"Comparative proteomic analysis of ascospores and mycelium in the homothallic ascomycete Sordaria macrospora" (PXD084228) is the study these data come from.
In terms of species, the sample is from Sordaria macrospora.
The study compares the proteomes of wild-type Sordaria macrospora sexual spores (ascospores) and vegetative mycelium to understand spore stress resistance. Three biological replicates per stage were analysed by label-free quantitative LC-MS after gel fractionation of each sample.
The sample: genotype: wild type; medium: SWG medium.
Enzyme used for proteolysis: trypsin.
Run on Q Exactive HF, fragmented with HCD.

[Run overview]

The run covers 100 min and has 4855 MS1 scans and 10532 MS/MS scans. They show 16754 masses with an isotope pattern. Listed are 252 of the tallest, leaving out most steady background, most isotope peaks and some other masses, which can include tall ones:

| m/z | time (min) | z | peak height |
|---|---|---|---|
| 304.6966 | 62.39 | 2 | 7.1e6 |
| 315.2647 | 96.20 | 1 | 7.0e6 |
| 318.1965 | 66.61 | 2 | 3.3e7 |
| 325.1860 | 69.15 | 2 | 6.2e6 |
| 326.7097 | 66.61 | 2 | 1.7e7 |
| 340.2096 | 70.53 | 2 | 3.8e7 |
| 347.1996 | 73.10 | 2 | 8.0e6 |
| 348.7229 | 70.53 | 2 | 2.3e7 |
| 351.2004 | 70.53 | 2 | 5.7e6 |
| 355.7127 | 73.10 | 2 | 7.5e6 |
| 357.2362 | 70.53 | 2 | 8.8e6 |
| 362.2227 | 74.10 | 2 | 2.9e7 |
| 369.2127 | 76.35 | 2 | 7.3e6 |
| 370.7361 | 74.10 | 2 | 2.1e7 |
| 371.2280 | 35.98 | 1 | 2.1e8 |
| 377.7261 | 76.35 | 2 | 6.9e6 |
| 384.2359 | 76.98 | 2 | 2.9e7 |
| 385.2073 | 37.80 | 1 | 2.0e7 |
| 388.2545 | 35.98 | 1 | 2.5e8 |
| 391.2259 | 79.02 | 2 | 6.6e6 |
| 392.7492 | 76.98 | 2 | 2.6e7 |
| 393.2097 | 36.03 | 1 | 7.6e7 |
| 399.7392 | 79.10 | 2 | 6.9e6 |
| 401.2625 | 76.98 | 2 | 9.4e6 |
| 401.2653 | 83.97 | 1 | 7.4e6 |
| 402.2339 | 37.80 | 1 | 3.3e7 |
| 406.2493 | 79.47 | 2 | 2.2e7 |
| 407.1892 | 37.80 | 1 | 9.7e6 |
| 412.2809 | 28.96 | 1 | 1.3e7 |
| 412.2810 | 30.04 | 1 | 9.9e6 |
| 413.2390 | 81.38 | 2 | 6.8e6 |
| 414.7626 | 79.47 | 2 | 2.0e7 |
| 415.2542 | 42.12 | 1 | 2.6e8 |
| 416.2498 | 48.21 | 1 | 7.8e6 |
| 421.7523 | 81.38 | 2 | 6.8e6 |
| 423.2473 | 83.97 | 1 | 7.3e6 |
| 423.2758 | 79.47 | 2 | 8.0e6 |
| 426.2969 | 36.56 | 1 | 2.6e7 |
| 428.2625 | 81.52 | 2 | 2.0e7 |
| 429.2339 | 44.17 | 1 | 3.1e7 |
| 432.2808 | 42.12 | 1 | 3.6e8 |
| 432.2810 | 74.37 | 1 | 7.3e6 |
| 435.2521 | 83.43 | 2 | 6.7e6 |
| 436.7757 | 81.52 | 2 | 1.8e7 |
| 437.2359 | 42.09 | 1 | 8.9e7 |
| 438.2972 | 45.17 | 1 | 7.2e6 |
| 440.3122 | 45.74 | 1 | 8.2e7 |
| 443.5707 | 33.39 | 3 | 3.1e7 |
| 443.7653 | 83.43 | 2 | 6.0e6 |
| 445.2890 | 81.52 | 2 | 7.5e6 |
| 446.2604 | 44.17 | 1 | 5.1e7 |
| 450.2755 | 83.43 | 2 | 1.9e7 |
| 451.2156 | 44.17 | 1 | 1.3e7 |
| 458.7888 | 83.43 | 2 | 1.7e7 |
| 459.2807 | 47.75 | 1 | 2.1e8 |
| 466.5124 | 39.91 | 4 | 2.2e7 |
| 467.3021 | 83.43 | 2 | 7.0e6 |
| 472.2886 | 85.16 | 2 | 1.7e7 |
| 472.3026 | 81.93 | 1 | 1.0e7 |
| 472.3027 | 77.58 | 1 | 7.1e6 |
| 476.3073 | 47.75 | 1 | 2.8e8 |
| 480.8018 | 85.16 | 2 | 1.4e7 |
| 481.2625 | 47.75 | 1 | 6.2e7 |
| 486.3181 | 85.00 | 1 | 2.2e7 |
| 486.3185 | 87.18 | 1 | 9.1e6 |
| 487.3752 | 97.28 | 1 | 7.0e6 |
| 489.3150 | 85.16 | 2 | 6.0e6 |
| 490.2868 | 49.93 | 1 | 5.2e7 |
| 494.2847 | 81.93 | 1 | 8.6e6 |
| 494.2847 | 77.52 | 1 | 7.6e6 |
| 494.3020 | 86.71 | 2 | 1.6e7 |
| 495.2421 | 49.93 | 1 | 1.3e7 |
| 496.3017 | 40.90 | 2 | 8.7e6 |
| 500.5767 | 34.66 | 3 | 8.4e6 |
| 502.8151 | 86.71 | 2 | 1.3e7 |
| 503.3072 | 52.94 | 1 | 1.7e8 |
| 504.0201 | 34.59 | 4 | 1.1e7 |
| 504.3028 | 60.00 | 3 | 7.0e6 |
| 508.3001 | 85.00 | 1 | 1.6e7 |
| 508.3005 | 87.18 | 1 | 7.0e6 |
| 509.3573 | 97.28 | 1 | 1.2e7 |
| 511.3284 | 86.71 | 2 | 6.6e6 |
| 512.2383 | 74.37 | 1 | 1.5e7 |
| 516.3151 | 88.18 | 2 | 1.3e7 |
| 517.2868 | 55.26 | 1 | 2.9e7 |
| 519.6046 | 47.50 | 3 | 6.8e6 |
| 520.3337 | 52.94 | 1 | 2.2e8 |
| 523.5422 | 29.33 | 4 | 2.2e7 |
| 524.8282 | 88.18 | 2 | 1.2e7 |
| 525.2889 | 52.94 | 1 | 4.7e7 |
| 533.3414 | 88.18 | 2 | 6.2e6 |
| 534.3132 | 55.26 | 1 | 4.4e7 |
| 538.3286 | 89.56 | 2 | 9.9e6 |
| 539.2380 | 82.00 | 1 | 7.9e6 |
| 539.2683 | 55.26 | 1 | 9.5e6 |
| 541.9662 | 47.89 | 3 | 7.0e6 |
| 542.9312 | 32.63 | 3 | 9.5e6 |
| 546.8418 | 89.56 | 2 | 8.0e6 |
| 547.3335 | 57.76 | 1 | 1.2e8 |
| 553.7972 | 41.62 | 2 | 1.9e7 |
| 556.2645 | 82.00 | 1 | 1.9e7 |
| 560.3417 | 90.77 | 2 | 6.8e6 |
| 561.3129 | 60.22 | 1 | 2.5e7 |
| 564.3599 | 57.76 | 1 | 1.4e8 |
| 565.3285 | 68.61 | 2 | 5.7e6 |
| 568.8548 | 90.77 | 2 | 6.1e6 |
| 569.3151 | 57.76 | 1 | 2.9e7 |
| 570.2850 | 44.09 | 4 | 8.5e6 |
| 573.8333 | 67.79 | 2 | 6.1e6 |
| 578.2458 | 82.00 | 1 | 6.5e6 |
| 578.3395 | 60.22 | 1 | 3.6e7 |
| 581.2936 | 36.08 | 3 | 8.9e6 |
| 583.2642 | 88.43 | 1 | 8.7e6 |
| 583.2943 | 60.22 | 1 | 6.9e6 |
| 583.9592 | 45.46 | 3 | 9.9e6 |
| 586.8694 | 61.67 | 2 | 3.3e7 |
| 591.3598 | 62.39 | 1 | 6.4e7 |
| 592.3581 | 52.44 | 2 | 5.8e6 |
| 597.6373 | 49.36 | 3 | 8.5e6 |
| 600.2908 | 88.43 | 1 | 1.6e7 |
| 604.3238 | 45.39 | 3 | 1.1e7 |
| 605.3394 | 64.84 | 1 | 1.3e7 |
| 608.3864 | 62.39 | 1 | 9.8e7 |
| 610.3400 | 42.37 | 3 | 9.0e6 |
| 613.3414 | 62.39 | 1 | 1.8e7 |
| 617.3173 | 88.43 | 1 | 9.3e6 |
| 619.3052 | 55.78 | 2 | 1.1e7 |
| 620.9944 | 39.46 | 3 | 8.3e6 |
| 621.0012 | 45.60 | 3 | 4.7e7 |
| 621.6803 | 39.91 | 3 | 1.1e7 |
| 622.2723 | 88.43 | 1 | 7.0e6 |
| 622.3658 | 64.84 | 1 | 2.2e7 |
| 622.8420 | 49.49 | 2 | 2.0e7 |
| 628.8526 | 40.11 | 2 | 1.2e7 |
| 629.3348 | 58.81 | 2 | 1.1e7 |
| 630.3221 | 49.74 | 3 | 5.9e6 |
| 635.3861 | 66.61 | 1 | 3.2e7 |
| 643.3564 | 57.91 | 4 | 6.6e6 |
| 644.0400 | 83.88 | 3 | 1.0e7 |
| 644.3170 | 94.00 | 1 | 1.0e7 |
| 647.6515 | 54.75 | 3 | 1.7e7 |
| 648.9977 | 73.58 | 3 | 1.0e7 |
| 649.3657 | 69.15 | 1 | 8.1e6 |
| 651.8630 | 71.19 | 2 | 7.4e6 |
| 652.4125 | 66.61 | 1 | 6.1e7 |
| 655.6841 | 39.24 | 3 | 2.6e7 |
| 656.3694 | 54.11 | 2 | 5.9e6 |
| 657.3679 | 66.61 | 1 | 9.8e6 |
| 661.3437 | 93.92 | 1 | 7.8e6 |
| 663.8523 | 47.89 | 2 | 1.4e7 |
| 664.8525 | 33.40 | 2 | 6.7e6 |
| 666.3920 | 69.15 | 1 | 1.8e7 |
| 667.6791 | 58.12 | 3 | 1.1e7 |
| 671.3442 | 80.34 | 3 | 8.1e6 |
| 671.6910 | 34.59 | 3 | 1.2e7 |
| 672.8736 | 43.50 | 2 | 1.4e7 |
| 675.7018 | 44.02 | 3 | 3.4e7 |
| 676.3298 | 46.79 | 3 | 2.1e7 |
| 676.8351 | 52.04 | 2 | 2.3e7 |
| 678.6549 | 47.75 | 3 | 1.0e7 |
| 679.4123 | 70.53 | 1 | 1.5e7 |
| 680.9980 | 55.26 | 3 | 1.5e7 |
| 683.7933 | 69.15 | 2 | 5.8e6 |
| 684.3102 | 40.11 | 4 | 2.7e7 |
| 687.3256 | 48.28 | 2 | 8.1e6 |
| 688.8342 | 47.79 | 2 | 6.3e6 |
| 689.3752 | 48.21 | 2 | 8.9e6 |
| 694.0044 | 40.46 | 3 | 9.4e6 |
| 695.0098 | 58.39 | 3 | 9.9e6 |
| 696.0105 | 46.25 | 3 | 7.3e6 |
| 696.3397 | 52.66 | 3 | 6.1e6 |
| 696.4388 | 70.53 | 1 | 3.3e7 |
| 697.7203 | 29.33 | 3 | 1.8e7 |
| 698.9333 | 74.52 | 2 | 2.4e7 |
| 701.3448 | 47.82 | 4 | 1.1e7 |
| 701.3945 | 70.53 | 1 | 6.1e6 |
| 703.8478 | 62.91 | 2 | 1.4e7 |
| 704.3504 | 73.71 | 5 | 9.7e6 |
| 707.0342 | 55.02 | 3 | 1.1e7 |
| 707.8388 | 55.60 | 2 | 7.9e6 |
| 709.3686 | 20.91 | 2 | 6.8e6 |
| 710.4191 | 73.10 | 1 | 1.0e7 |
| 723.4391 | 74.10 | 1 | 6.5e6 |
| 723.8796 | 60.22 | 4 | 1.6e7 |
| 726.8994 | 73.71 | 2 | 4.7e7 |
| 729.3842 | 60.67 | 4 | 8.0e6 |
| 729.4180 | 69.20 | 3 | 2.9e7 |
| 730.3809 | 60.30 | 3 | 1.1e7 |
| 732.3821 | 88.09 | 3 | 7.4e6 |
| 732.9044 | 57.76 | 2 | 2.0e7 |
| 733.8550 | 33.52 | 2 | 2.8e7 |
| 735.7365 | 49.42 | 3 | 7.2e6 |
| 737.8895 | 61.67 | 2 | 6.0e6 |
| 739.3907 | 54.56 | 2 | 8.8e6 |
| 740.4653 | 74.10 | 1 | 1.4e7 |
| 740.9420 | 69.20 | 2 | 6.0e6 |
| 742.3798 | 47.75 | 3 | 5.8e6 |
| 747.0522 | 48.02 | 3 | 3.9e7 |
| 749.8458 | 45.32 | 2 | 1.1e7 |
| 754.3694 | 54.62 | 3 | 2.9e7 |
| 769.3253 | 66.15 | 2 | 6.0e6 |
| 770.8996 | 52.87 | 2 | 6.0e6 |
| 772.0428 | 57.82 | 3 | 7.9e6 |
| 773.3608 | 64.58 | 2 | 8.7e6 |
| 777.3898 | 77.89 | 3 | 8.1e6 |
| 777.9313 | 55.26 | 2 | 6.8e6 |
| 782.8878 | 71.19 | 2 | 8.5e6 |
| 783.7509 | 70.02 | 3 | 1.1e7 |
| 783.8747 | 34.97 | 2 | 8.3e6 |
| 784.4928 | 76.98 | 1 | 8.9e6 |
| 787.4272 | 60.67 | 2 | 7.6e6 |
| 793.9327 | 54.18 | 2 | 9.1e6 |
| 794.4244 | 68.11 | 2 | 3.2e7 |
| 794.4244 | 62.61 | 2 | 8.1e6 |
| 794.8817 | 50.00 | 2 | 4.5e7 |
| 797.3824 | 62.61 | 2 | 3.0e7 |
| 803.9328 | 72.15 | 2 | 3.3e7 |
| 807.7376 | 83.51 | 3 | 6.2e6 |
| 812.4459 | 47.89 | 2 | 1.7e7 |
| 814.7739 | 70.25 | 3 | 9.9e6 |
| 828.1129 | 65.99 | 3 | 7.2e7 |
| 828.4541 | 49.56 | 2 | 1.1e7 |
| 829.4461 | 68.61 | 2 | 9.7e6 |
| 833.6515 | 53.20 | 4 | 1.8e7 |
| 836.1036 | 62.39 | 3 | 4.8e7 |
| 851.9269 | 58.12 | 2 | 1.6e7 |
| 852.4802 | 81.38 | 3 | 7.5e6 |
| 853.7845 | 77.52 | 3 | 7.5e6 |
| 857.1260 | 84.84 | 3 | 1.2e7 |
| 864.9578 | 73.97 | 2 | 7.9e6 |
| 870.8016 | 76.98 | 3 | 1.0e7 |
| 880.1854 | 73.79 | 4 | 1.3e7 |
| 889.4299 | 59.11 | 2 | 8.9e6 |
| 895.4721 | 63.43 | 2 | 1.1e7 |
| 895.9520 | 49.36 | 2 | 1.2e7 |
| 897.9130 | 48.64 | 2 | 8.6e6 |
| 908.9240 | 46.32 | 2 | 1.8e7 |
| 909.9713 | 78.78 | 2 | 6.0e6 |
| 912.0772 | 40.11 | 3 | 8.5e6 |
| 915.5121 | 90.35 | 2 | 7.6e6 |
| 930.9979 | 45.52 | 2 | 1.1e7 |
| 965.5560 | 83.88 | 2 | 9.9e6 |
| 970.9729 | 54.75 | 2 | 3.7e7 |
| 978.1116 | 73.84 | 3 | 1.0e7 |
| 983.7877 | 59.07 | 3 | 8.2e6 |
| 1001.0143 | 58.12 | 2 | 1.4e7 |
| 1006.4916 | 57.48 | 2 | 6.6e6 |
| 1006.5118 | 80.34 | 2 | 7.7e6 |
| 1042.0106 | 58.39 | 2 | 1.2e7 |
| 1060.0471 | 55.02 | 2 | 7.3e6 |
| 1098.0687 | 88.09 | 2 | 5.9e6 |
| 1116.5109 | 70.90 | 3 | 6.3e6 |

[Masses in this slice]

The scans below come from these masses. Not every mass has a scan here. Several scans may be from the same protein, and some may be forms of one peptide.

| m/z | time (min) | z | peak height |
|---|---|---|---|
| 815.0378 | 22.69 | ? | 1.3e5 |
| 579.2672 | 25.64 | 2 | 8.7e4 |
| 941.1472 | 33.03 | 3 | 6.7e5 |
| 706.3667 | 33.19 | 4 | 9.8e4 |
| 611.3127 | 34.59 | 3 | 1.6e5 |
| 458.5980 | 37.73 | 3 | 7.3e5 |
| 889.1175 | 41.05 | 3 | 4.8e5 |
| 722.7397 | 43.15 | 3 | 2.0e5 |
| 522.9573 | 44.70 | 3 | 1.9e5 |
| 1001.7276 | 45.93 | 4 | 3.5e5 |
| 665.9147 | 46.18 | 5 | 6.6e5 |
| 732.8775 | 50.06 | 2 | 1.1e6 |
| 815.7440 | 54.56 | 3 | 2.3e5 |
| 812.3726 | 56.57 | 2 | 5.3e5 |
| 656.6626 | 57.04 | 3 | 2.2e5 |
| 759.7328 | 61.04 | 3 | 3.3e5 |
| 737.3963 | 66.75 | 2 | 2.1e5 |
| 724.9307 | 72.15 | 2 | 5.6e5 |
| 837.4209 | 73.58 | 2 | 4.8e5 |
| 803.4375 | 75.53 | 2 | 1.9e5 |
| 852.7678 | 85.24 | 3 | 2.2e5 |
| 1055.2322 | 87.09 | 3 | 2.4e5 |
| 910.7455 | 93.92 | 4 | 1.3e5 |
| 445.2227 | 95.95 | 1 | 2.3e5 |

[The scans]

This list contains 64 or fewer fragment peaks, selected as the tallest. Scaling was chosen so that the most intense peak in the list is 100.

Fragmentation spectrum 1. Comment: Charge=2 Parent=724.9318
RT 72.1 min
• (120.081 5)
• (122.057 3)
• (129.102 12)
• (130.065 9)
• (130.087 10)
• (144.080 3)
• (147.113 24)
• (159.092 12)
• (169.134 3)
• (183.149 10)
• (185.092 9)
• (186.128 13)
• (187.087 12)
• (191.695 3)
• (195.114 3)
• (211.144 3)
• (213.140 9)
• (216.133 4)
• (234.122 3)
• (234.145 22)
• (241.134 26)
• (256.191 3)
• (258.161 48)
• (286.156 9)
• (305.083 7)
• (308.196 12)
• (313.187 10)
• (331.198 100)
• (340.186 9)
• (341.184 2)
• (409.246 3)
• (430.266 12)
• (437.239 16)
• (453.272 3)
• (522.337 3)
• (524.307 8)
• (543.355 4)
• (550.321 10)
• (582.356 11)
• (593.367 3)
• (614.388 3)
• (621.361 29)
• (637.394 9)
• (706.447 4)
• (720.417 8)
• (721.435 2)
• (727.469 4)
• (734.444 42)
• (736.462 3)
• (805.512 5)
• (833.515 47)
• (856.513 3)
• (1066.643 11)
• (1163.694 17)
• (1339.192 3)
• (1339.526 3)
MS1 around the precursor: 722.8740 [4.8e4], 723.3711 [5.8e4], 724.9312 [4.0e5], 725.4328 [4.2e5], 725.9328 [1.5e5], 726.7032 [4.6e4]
Proposed peptides:
* WVPPLELAIVPSK, high, 99%
From: Kinesin-like protein (SMACR_04781, A0A8S9A8R2)
Explained peaks:
129.102	y1-H2O
130.087	y1-NH3
147.113	y1
159.092	immonium W
183.149	int(PL-CO)
185.092	int(PS)
195.114	int(PP)
211.144	int(PL)
216.133	y2-H2O
234.145	y2
258.161	a2
286.156	b2
308.196	int(PPL)
313.187	y3-H2O
331.198	y3
340.186	int(PLE)
430.266	y4
437.239	int(PPLE)
453.272	int(PLEL)
524.307	int(PLELA)
543.355	y5
550.321	int(PPLEL)
582.356	y11²⁺
614.388	y6
621.361	int(PPLELA)
637.394	int(PLELAI)
727.469	y7
856.513	y8
1066.643	y10
1163.694	y11

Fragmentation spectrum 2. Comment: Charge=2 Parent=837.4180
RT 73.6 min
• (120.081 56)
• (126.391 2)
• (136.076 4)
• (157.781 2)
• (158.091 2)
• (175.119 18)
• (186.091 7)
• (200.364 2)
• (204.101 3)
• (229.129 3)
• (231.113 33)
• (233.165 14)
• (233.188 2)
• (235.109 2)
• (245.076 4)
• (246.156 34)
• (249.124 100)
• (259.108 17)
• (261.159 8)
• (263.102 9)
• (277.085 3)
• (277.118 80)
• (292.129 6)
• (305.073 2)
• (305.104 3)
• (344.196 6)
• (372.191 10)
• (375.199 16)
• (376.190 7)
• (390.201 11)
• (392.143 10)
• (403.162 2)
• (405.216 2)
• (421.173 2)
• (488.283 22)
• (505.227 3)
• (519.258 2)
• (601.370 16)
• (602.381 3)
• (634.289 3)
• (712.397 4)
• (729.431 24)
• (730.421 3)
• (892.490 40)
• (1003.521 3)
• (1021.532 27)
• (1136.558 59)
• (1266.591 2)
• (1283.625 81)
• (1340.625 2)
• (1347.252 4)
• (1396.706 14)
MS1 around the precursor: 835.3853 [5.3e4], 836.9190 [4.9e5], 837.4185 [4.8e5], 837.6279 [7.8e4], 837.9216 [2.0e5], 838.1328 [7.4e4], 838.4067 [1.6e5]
Proposed peptides:
* EFIFDEYQILEAR with an M+1 precursor, high, 99%
From: Uncharacterized protein (SMACR_02229, A0A8S8ZSZ6)
Explained peaks:
120.081	immonium F
136.076	immonium Y
158.091	y1-NH3
175.119	y1
229.129	y2-NH3
233.165	int(FI-CO)
235.109	int(FD-CO)
245.076	int(DE)
246.156	y2
249.124	a2
259.108	b2-H2O
261.159	int(FI)
263.102	int(FD)
277.118	b2
292.129	int(YQ)
372.191	b3-H2O
375.199	y3
390.201	b3
392.143	int(FDE)
403.162	int(EYQ-H2O)
405.216	int(YQI)
421.173	int(EYQ)
488.283	y4
505.227	int(IFDE)
519.258	b4-H2O
601.370	y5
634.289	b5-H2O
712.397	y6-NH3
729.431	y6
892.490	y7
1003.521	y8-H2O
1021.532	y8
1136.558	y9
1266.591	y10-NH3
1283.625	y10
1396.706	y11

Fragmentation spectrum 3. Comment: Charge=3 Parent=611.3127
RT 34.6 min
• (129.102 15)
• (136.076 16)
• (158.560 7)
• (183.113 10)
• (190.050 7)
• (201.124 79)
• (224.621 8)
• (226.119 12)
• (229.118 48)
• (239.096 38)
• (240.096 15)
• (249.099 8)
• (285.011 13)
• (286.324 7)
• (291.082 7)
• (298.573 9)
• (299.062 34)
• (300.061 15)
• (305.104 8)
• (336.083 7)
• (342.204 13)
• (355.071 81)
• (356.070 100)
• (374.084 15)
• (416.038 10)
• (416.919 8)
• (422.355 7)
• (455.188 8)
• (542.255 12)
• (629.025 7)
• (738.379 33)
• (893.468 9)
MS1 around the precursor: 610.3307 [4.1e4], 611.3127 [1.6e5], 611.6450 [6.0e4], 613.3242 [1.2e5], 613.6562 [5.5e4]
Proposed peptides:
* DLLAPQNDNLPVHEEK, fairly high, 90%
From: Kinesin-like protein (SMACR_04781, A0A8S9A8R2)
Explained peaks:
129.102	y1-H2O
201.124	a2
229.118	b2
342.204	b3
455.188	int(PQND)
542.255	y4
738.379	y6

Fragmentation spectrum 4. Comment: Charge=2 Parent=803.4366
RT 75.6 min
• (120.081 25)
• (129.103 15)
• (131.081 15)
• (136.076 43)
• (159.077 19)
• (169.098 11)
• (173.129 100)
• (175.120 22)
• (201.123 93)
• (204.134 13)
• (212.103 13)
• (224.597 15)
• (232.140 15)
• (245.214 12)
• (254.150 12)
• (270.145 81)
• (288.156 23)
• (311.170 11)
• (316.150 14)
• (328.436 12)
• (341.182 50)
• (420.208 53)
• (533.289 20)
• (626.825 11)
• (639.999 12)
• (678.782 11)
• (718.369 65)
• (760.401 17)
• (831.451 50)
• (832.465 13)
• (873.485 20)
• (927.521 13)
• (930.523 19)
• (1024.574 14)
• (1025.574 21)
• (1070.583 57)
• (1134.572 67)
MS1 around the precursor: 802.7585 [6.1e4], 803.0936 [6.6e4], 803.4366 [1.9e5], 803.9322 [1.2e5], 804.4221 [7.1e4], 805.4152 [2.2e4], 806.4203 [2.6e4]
Proposed peptides:
* SLSALGM(+15.99)VINALTDGK, fairly high, 90%
From: Kinesin-like protein (SMACR_04781, A0A8S9A8R2)
Explained peaks:
129.103	y1-H2O
131.081	int(SA-CO)
159.077	int(SA)
173.129	a2
201.123	b2
204.134	y2
270.145	b3-H2O
288.156	b3
341.182	b4-H2O
420.208	y4
533.289	y5
718.369	y7
831.451	y8
930.523	y9
1070.583	y11-CH4SO
1134.572	y11

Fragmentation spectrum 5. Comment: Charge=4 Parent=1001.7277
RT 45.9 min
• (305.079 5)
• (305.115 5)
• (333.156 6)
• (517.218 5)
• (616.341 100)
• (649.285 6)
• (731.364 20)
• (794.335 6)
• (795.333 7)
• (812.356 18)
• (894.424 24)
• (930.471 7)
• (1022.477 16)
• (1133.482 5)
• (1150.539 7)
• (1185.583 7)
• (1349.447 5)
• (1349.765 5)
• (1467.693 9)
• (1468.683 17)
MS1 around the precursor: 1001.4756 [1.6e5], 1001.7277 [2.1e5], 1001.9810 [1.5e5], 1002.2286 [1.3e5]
Proposed peptides:
* ANFSTQYPASPPATQIAHN(+0.98)PGQQQGPYQQYDPSSLGR with an M+1 precursor, very low, 30%
* ANFSTQYPASPPATQIAHNPGQQQGPYQQYDPSSLGR with an M+2 precursor, very low, 25%
* ANFSTQYPASPPATQ(+0.98)IAHNPGQQQGPYQQYDPSSLGR with an M+1 precursor, very low, 10%
* ANFSTQYPASPPATQIAHNPGQ(+0.98)QQGPYQQYDPSSLGR with an M+1 precursor, very low, 10%
Either deamidation, or the instrument picked a heavier isotope.
From: BRO domain-containing protein 1 (SMACR_01835, A0A8S9A5V3), if the peptide is right
Explained peaks, taking the likeliest candidate:
333.156	b3
616.341	y6
649.285	b6
731.364	y7
794.335	b7-H2O
795.333	b7-NH3
812.356	b7
894.424	y8
1022.477	y9
1150.539	y10
1467.693	y13
1468.683	y27²⁺

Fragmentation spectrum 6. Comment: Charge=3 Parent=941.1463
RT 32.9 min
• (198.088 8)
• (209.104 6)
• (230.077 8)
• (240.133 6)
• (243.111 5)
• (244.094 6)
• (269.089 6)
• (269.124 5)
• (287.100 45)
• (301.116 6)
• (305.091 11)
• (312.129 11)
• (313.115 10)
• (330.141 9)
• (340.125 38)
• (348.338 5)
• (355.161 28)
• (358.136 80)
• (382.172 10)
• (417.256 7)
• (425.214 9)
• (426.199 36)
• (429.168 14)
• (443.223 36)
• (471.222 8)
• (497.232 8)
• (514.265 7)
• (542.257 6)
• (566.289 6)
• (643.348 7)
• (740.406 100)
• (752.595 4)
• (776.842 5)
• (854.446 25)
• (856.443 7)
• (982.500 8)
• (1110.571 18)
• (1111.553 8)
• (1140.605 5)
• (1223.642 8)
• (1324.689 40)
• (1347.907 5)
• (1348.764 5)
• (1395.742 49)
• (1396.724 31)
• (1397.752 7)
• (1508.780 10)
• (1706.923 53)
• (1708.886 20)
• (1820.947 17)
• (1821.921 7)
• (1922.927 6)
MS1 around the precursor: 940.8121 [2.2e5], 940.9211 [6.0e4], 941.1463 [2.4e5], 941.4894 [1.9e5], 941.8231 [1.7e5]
Proposed peptides:
* GGGDAIAGGATATNPTIATLQQNPPENKR with an M+1 precursor, fairly high, 90%
* GGGDAIAGGATATN(+0.98)PTIATLQQNPPENKR, very low, 10%
Either deamidation, or the instrument picked a heavier isotope.
From: Kinesin-like protein (SMACR_04781, A0A8S9A8R2)
Explained peaks, taking the likeliest candidate:
230.077	int(GGD)
244.094	int(EN)
269.089	b4-H2O
287.100	b4
301.116	int(GGDA)
330.141	a5
340.125	b5-H2O
358.136	b5
417.256	y3
443.223	a6
471.222	b6
514.265	a7
542.257	b7
566.289	int(PPENK)
643.348	y5
740.406	y6
854.446	y7
982.500	y8
1110.571	y9
1223.642	y10
1324.689	y11
1395.742	y12
1706.923	y15
1820.947	y16
1821.921	b21-NH3

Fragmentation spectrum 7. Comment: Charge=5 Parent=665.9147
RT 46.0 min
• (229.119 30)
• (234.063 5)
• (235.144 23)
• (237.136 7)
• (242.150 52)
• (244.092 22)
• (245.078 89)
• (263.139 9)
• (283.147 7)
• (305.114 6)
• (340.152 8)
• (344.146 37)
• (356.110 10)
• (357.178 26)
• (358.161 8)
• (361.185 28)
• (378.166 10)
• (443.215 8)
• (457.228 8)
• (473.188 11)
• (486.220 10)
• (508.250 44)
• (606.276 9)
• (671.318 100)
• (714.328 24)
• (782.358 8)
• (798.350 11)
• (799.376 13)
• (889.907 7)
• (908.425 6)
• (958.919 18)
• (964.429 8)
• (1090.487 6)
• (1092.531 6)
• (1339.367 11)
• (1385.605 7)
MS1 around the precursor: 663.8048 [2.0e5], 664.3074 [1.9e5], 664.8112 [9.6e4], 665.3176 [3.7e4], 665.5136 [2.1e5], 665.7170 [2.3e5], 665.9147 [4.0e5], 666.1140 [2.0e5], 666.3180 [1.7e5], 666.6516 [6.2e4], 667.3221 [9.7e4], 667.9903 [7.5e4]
Proposed peptides: no confident match

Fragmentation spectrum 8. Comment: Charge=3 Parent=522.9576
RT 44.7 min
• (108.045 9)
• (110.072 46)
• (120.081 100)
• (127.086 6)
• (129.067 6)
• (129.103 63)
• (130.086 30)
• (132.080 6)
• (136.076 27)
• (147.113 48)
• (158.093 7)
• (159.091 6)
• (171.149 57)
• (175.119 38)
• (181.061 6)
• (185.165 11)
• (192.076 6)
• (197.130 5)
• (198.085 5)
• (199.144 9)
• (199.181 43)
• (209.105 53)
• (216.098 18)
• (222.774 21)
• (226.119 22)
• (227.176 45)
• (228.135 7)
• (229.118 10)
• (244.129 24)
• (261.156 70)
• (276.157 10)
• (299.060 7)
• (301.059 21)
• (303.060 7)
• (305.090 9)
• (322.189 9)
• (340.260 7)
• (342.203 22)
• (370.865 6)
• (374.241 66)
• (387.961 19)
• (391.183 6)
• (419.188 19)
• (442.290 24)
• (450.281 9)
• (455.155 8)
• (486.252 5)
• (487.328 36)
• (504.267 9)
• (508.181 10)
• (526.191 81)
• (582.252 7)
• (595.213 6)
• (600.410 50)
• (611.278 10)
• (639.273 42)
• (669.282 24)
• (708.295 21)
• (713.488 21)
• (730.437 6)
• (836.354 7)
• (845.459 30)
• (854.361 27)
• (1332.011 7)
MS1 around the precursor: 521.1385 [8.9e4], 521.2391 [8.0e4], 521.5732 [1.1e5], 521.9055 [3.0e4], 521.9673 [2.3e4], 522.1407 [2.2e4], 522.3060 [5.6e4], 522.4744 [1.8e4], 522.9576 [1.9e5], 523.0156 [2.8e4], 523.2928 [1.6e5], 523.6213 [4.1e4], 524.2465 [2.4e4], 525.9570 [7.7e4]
Proposed peptides:
* AHSDDISQILILNK, high, 99%
From: BRO domain-containing protein 1 (SMACR_01835, A0A8S9A5V3)
Explained peaks:
110.072	immonium H
129.103	y1-H2O
130.086	y1-NH3
147.113	y1
199.181	int(IL-CO)
209.105	b2
216.098	int(SQ)
227.176	int(IL)
228.135	int(LN)
229.118	int(DI)
244.129	y2-NH3
261.156	y2
340.260	int(ILI)
374.241	y3
455.155	int(HSDD)
487.328	y4
508.181	b5-H2O
526.191	b5
600.410	y5
611.278	a6
639.273	b6
708.295	b7-H2O
713.488	y6
836.354	b8-H2O
854.361	b8

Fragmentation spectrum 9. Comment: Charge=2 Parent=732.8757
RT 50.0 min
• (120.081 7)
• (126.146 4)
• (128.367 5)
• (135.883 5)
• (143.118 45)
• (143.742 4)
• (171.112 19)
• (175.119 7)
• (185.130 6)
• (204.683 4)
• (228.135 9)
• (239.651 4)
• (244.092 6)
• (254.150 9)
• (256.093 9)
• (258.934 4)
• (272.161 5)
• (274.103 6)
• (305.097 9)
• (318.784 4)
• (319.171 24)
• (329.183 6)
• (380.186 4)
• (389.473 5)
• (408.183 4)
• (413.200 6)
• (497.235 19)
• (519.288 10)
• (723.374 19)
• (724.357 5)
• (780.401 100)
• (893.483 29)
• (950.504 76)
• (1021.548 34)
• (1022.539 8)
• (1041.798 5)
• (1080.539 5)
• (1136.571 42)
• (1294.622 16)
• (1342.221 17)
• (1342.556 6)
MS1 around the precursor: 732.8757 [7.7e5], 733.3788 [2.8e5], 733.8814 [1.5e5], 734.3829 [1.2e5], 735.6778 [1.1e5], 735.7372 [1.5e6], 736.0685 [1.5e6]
Proposed peptides:
* GLGTDAGLGGFSIGSR, high, 99%
From: Kinesin-like protein (SMACR_04781, A0A8S9A8R2)
Explained peaks:
120.081	immonium F
143.118	a2
171.112	b2
175.119	y1
228.135	b3
244.092	int(DAG)
254.150	int(LGT-H2O)
256.093	int(GTD-H2O)
272.161	int(LGT)
274.103	int(GTD)
319.171	y3
329.183	b4
497.235	b6-H2O
519.288	y5
723.374	y7
724.357	parent-NH3²⁺
780.401	y8
893.483	y9
950.504	y10
1021.548	y11
1136.571	y12

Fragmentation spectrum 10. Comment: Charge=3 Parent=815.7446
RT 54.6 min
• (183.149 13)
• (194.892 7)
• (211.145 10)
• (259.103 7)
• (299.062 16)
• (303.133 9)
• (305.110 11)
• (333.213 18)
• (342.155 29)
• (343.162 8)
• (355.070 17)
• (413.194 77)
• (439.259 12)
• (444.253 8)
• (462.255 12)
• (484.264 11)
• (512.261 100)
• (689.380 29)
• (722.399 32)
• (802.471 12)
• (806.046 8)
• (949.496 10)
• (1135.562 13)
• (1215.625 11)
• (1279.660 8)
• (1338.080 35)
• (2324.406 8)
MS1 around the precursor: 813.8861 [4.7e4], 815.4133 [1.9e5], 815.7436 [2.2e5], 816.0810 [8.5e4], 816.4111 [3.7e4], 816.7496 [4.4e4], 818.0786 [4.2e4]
Proposed peptides:
* GFHAVPLLDSGAGSGEM(+15.99)LNLESVK with an M+1 precursor, fairly high, 90%
From: Uncharacterized protein (SMACR_02229, A0A8S8ZSZ6)
Explained peaks:
183.149	int(PL-CO)
211.145	int(PL)
333.213	y3
342.155	b3
413.194	b4
444.253	y4-H2O
462.255	y4
484.264	a5
512.261	b5
689.380	y6
722.399	b7
802.471	y7
949.496	y8
1135.562	y10
1215.625	y12-CH4SO

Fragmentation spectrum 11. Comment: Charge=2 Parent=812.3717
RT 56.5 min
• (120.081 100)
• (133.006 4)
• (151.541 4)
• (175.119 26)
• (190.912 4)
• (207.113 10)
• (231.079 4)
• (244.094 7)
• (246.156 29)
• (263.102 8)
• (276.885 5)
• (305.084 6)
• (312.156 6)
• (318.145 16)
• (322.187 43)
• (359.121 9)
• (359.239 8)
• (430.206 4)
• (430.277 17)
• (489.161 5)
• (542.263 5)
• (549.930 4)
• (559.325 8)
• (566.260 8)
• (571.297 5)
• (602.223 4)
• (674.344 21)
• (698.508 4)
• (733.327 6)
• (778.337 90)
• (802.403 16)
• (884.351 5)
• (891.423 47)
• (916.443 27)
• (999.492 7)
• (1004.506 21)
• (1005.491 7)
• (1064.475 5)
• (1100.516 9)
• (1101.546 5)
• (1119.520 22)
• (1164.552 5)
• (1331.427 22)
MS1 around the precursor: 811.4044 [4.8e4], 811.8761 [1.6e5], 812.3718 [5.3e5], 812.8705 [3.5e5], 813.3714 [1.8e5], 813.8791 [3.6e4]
Proposed peptides:
* GGFDQDILPDEDFR, high, 99%
From: BRO domain-containing protein 1 (SMACR_01835, A0A8S9A5V3)
Explained peaks:
120.081	immonium F
175.119	y1
244.094	int(DQ)
263.102	int(FD)
322.187	y2
359.121	int(DQD)
566.260	y4
602.223	b6-H2O
778.337	y6
891.423	y7
1004.506	y8

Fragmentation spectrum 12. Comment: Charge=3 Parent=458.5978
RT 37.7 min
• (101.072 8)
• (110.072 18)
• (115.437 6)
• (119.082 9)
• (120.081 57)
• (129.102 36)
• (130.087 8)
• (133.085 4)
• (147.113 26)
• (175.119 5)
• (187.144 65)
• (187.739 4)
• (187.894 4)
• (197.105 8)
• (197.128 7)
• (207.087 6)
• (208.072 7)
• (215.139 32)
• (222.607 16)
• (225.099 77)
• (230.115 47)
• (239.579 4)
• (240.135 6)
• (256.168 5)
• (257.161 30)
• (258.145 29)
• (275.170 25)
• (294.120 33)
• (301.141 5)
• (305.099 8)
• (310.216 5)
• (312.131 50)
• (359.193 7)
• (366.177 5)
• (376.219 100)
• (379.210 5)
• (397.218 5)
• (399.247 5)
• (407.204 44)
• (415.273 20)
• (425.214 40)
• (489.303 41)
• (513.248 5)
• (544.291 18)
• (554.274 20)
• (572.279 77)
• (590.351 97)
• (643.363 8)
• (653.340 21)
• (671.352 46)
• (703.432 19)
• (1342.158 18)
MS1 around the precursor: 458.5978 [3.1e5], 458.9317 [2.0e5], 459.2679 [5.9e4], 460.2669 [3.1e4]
Proposed peptides:
* SHSIFVITITQK, high, 99%
From: Kinesin-like protein (SMACR_04781, A0A8S9A8R2)
Explained peaks:
101.072	immonium Q
110.072	immonium H
120.081	immonium F
129.102	y1-H2O
130.087	y1-NH3
147.113	y1
187.144	int(IT-CO)
197.105	a2
197.128	int(IT-H2O)
207.087	b2-H2O
215.139	int(IT)
225.099	b2
230.115	int(TQ)
257.161	y2-H2O
258.145	y2-NH3
275.170	y2
294.120	b3-H2O
312.131	b3
359.193	y3-NH3
376.219	y3
397.218	a4
407.204	b4-H2O
425.214	b4
489.303	y4
544.291	a5
554.274	b5-H2O
572.279	b5
590.351	y5
653.340	b6-H2O
671.352	b6
703.432	y6

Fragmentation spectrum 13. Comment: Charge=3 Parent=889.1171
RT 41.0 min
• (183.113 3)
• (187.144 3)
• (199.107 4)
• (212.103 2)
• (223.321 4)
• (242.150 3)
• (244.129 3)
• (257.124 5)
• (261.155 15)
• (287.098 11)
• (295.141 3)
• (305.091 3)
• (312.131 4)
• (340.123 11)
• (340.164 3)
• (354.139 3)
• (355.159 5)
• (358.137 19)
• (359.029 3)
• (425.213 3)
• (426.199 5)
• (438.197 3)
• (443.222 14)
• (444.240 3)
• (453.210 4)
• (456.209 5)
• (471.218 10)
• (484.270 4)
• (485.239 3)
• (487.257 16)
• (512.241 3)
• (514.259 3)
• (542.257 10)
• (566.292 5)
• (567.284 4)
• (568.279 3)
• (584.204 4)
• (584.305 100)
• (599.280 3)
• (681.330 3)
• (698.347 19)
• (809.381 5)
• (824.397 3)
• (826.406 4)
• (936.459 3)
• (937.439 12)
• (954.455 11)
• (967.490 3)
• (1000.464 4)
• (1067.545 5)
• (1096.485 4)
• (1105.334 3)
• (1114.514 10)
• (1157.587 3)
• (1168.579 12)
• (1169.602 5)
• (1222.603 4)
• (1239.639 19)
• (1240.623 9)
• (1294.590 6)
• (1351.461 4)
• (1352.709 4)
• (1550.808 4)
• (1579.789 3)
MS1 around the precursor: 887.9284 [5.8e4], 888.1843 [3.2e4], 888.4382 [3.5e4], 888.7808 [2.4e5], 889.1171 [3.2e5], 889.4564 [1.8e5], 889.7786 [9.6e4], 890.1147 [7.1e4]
Proposed peptides:
* GGGDAIAGGATATNPTIATLQQNPPENK with an M+1 precursor, high, 99%
From: Kinesin-like protein (SMACR_04781, A0A8S9A8R2)
Explained peaks:
199.107	int(PT)
212.103	int(NP)
242.150	int(LQ)
244.129	y4²⁺
257.124	int(QQ)
261.155	y2
287.098	b4
340.123	b5-H2O
358.137	b5
438.197	int(NPPE)
443.222	a6
453.210	b6-H2O
471.218	b6
487.257	y4
514.259	a7
542.257	b7
566.292	y5-H2O
567.284	y5-NH3
584.305	y5
599.280	b8
681.330	y6-NH3
698.347	y6
809.381	y7-NH3
826.406	y7
936.459	y8-H2O
937.439	y8-NH3
954.455	y8
1000.464	b13
1067.545	y9
1096.485	b14-H2O
1114.514	b14
1168.579	y10
1222.603	y11-NH3
1239.639	y11
1294.590	b16-H2O
1352.709	y12
1550.808	y14
1579.789	b19-H2O

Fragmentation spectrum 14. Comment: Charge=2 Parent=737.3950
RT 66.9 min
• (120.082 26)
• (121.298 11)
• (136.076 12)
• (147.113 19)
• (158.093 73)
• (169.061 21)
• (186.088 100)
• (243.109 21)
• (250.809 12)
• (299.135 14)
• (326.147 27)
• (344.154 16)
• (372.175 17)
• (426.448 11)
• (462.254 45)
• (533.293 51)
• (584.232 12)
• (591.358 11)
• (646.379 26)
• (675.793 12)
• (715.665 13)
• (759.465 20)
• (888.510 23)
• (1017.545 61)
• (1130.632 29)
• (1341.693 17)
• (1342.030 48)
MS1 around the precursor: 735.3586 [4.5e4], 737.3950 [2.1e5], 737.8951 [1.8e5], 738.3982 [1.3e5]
Proposed peptides:
* NAGTIEEILASVEK, high, 99%
From: DUF1750-domain-containing protein (SMACR_02833, A0A8S9A2K1)
Explained peaks:
147.113	y1
158.093	a2
169.061	b2-NH3
186.088	b2
243.109	b3
326.147	b4-H2O
344.154	b4
372.175	int(IEE)
462.254	y4
533.293	y5
646.379	y6
759.465	y7
888.510	y8
1017.545	y9
1130.632	y10

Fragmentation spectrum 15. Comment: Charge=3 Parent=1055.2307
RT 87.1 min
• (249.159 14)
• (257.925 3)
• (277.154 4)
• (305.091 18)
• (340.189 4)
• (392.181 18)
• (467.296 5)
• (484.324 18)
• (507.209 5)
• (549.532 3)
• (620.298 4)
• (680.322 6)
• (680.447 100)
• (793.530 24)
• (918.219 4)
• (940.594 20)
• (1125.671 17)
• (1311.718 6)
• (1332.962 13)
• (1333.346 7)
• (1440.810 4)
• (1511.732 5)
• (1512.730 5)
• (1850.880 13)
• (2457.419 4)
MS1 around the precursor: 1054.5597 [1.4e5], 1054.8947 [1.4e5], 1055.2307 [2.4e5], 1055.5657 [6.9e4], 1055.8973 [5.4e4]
Proposed peptides:
* LYDLDIVQLHGDEPLEWANFIPVPVIR with an M+2 precursor, fairly high, 90%
From: Uncharacterized protein (SMACR_02229, A0A8S8ZSZ6)
Explained peaks:
249.159	a2
277.154	b2
340.189	int(EPL)
392.181	b3
467.296	y4-NH3
484.324	y4
507.209	int(YDLD)
620.298	b5
680.447	y6
793.530	y7
940.594	y8
1125.671	y10
1440.810	y12
1511.732	b13
1512.730	b13 13C
1850.880	b16

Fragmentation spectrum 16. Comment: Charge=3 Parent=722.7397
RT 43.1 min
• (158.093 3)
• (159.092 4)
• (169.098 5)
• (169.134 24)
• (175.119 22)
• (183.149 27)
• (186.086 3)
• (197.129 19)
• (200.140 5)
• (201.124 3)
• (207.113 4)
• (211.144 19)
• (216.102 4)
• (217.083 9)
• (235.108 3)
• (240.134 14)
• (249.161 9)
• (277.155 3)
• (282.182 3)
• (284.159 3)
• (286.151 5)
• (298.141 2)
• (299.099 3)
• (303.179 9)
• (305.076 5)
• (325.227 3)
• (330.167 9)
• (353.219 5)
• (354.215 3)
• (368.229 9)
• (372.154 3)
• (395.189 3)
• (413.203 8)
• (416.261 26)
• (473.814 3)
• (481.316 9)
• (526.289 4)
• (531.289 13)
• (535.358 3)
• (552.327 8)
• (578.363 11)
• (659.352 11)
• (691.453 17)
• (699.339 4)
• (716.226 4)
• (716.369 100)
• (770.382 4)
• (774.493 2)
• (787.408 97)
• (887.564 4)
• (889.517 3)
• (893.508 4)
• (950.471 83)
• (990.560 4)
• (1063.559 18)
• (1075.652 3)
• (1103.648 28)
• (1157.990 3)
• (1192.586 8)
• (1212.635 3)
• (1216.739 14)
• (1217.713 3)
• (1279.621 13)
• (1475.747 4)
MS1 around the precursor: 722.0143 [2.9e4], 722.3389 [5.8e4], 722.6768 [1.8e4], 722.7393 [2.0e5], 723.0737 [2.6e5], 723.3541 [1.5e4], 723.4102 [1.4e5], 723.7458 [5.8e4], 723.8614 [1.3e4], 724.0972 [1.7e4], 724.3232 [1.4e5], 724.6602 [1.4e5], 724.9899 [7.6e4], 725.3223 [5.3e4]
Proposed peptides:
* LPAAKPIPVSELYAGQDIQR, high, 99%
From: BRO domain-containing protein 1 (SMACR_01835, A0A8S9A5V3)
Explained peaks:
158.093	y1-NH3
169.098	int(PA)
169.134	int(PV-CO)
175.119	y1
183.149	a2
186.086	int(GQ)
197.129	int(PV)
200.140	int(AK)
207.113	int(YA-CO)
211.144	b2
217.083	int(SE)
235.108	int(YA)
240.134	int(PAA)
249.161	int(LY-CO)
277.155	int(LY)
282.182	b3
284.159	int(PVS)
286.151	y2-NH3
303.179	y2
325.227	a4
330.167	int(SEL)
353.219	b4
368.229	int(PAAK)
372.154	int(AGQD)
413.203	int(PVSE)
416.261	y3
481.316	b5
526.289	int(PVSEL)
531.289	y4
552.327	b11²⁺
578.363	b6
659.352	y5
691.453	b7
699.339	y6-NH3
716.369	y6
770.382	y7-NH3
787.408	y7
887.564	b9
950.471	y8
1063.559	y9
1075.652	a11
1103.648	b11
1192.586	y10
1216.739	b12
1279.621	y11
1475.747	y13

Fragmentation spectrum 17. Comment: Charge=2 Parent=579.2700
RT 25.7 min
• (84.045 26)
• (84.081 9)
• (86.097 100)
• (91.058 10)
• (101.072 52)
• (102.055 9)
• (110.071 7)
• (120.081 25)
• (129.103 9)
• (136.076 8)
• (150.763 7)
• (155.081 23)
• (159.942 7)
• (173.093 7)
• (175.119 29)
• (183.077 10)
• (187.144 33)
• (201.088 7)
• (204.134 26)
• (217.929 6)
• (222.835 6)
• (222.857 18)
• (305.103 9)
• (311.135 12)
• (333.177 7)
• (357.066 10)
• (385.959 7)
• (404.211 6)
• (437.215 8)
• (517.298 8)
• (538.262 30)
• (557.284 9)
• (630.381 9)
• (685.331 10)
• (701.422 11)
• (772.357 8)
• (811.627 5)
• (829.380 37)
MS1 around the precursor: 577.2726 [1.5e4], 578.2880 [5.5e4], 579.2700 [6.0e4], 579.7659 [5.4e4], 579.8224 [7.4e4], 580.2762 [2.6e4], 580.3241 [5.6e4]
Proposed peptides:
* EAQGSFTFDR, fairly high, 90%
From: Kinesin-like protein (SMACR_04781, A0A8S9A8R2)
Explained peaks:
84.045	immonium E-H2O
101.072	immonium Q
102.055	a1
120.081	immonium F
173.093	a2
175.119	y1
183.077	b2-H2O
201.088	b2
311.135	b3-H2O
437.215	y3
538.262	y4
685.331	y5
772.357	y6
829.380	y7
Another precursor seems to contribute: ISQEALLAEGK [z=2] - y2 204.134, y3 333.177, y5 517.298, y6 630.381, y7 701.422

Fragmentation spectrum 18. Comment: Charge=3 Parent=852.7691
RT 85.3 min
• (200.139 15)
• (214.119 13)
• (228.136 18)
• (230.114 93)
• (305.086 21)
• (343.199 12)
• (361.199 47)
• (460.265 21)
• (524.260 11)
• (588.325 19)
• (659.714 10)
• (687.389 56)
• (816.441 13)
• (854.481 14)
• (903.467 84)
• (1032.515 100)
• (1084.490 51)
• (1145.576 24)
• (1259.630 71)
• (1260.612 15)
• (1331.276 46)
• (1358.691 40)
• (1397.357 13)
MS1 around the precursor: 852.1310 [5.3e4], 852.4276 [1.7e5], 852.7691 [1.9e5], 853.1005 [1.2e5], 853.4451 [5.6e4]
Proposed peptides:
* TQITSFENYIVNLESEVQVWR with an M+1 precursor, high, 99%
From: Kinesin-like protein (SMACR_04781, A0A8S9A8R2)
Explained peaks:
200.139	int(NL-CO)
214.119	int(VN)
228.136	int(NL)
230.114	b2
343.199	b3
361.199	y2
460.265	y3
588.325	y4
687.389	y5
816.441	y6
903.467	y7
1032.515	y8
1084.490	b9
1145.576	y9
1259.630	y10
1358.691	y11

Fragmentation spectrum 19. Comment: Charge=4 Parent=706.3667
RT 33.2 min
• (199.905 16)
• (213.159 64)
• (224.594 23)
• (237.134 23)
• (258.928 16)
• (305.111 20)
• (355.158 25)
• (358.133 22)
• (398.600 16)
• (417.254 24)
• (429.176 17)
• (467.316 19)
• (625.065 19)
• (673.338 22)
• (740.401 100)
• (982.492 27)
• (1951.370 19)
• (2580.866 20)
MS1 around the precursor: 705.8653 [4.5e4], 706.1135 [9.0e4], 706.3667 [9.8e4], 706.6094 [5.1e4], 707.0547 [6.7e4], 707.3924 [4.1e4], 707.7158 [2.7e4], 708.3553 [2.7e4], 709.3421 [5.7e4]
Proposed peptides:
* GGGDAIAGGATATNPTIATLQQNPPENKR with an M+2 precursor, low, 55%
From: Kinesin-like protein (SMACR_04781, A0A8S9A8R2), if the peptide is right
Explained peaks:
358.133	b5
417.254	y3
740.401	y6
982.492	y8

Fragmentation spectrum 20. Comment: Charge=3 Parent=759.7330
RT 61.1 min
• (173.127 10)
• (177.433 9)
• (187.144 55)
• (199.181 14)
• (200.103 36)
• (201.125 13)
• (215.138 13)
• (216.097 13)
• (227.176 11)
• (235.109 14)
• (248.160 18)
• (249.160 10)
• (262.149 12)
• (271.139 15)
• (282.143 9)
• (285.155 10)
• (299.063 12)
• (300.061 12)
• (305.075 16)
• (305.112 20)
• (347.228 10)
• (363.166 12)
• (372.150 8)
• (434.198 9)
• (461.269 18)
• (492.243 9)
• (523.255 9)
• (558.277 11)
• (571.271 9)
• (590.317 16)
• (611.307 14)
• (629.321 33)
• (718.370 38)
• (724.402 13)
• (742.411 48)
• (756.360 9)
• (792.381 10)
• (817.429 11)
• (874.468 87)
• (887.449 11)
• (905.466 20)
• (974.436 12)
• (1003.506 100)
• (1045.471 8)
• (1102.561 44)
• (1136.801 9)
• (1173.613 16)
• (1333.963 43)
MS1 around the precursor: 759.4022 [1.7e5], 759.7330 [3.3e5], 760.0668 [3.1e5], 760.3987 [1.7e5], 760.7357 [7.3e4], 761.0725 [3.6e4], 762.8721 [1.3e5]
Proposed peptides:
* LSSQAAALYAQAVEGVQENVTK, high, 99%
From: BRO domain-containing protein 1 (SMACR_01835, A0A8S9A5V3)
Explained peaks:
173.127	a2
200.103	int(QA)
201.125	b2
216.097	int(SQ)
235.109	int(YA)
248.160	y2
271.139	int(QAA)
285.155	int(GVQ)
347.228	y3
363.166	int(YAQ)
372.150	int(QEN)
461.269	y4
590.317	y5
611.307	b7-H2O
629.321	b7
718.370	y6
724.402	b8-H2O
742.411	b8
817.429	y7
874.468	y8
887.449	b9-H2O
905.466	b9
1003.506	y9
1102.561	y10
1173.613	y11

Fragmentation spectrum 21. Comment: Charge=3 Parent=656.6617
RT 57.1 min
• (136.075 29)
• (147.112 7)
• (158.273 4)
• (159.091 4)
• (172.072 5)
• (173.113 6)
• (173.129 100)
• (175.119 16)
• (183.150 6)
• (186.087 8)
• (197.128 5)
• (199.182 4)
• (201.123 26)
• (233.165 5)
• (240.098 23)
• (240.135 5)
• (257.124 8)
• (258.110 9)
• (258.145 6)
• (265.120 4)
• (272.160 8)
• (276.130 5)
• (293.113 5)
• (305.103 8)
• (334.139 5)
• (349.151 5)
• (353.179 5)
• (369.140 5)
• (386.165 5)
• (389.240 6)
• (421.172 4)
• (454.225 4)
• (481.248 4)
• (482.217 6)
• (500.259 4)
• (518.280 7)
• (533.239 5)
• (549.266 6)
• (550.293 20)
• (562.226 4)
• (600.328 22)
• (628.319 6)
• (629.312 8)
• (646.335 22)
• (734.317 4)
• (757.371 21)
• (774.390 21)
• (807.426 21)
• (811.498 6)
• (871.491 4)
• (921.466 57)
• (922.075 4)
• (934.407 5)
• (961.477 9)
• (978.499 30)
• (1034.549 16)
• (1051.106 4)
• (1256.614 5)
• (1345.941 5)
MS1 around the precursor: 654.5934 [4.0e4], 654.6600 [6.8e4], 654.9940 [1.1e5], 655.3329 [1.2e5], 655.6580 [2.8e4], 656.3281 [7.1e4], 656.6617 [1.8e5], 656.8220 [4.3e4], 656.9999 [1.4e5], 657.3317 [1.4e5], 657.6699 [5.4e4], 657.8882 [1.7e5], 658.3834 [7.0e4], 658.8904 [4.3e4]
Proposed peptides:
* SIANYEQQLFQQELEK, high, 99%
From: BRO domain-containing protein 1 (SMACR_01835, A0A8S9A5V3)
Explained peaks:
136.075	immonium Y
147.112	y1
173.129	a2
186.087	int(AN)
201.123	b2
240.098	int(EQ-H2O)
257.124	int(QQ)
258.110	int(EQ)
258.145	y2-H2O
265.120	int(YE-CO)
272.160	b3
293.113	int(YE)
349.151	int(ANY)
386.165	int(EQQ)
389.240	y3
421.172	int(YEQ)
518.280	y4
549.266	b5
629.312	y5-NH3
646.335	y5
757.371	y6-NH3
774.390	y6
921.466	y7
1034.549	y8

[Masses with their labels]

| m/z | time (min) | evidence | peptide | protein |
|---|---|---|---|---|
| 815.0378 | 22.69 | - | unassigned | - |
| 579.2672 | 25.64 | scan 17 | EAQGSFTFDR | Kinesin-like protein (A0A8S9A8R2) |
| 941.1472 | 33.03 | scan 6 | GGGDAIAGGATATNPTIATLQQNPPENKR with an M+1 precursor | Kinesin-like protein (A0A8S9A8R2) |
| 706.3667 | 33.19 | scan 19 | GGGDAIAGGATATNPTIATLQQNPPENKR with an M+2 precursor (uncertain) | Kinesin-like protein (A0A8S9A8R2), if the peptide is right |
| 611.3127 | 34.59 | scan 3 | DLLAPQNDNLPVHEEK | Kinesin-like protein (A0A8S9A8R2) |
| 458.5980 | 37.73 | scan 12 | SHSIFVITITQK | Kinesin-like protein (A0A8S9A8R2) |
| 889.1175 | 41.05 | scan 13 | GGGDAIAGGATATNPTIATLQQNPPENK with an M+1 precursor | Kinesin-like protein (A0A8S9A8R2) |
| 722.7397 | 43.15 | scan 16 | LPAAKPIPVSELYAGQDIQR | BRO domain-containing protein 1 (A0A8S9A5V3) |
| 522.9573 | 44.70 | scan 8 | AHSDDISQILILNK | BRO domain-containing protein 1 (A0A8S9A5V3) |
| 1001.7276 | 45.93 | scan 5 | ANFSTQYPASPPATQIAHN(+0.98)PGQQQGPYQQYDPSSLGR with an M+1 precursor (only a guess) | BRO domain-containing protein 1 (A0A8S9A5V3), if the peptide is right |
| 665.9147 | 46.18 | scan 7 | unassigned | - |
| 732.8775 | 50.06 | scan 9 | GLGTDAGLGGFSIGSR | Kinesin-like protein (A0A8S9A8R2) |
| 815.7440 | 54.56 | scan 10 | GFHAVPLLDSGAGSGEM(+15.99)LNLESVK with an M+1 precursor | Uncharacterized protein (A0A8S8ZSZ6) |
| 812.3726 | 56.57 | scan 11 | GGFDQDILPDEDFR | BRO domain-containing protein 1 (A0A8S9A5V3) |
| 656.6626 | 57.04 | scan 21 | SIANYEQQLFQQELEK | BRO domain-containing protein 1 (A0A8S9A5V3) |
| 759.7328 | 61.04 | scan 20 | LSSQAAALYAQAVEGVQENVTK | BRO domain-containing protein 1 (A0A8S9A5V3) |
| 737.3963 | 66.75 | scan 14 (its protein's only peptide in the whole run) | NAGTIEEILASVEK | DUF1750-domain-containing protein (A0A8S9A2K1) (rests on one peptide) |
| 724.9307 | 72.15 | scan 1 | WVPPLELAIVPSK | Kinesin-like protein (A0A8S9A8R2) |
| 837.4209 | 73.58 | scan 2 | EFIFDEYQILEAR with an M+1 precursor | Uncharacterized protein (A0A8S8ZSZ6) |
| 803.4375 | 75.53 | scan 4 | SLSALGM(+15.99)VINALTDGK | Kinesin-like protein (A0A8S9A8R2) |
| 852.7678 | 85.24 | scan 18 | TQITSFENYIVNLESEVQVWR with an M+1 precursor | Kinesin-like protein (A0A8S9A8R2) |
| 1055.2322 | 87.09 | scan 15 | LYDLDIVQLHGDEPLEWANFIPVPVIR with an M+2 precursor | Uncharacterized protein (A0A8S8ZSZ6) |
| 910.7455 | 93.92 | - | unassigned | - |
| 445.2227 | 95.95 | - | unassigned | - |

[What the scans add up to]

- Scans 1, 3, 4, 6, 9, 12, 13, 17 and 18: 9 peptides of Kinesin-like protein (SMACR_04781, A0A8S9A8R2). These scans cover residues 41-50, 145-160, 205-216, 258-273, 351-371, 381-393, 868-883 and 890-918 of its 926 residues. Scan 19 may belong here too.
- Scans 2, 10 and 15: 3 peptides of Uncharacterized protein (SMACR_02229, A0A8S8ZSZ6). These scans cover residues 59-71, 316-342 and 355-378 of its 445 residues.
- Scans 8, 11, 16, 20 and 21: 5 peptides of BRO domain-containing protein 1 (SMACR_01835, A0A8S9A5V3). These scans cover residues 203-224, 344-363, 425-438, 619-632 and 634-649 of its 1011 residues. Scan 5 may belong here too.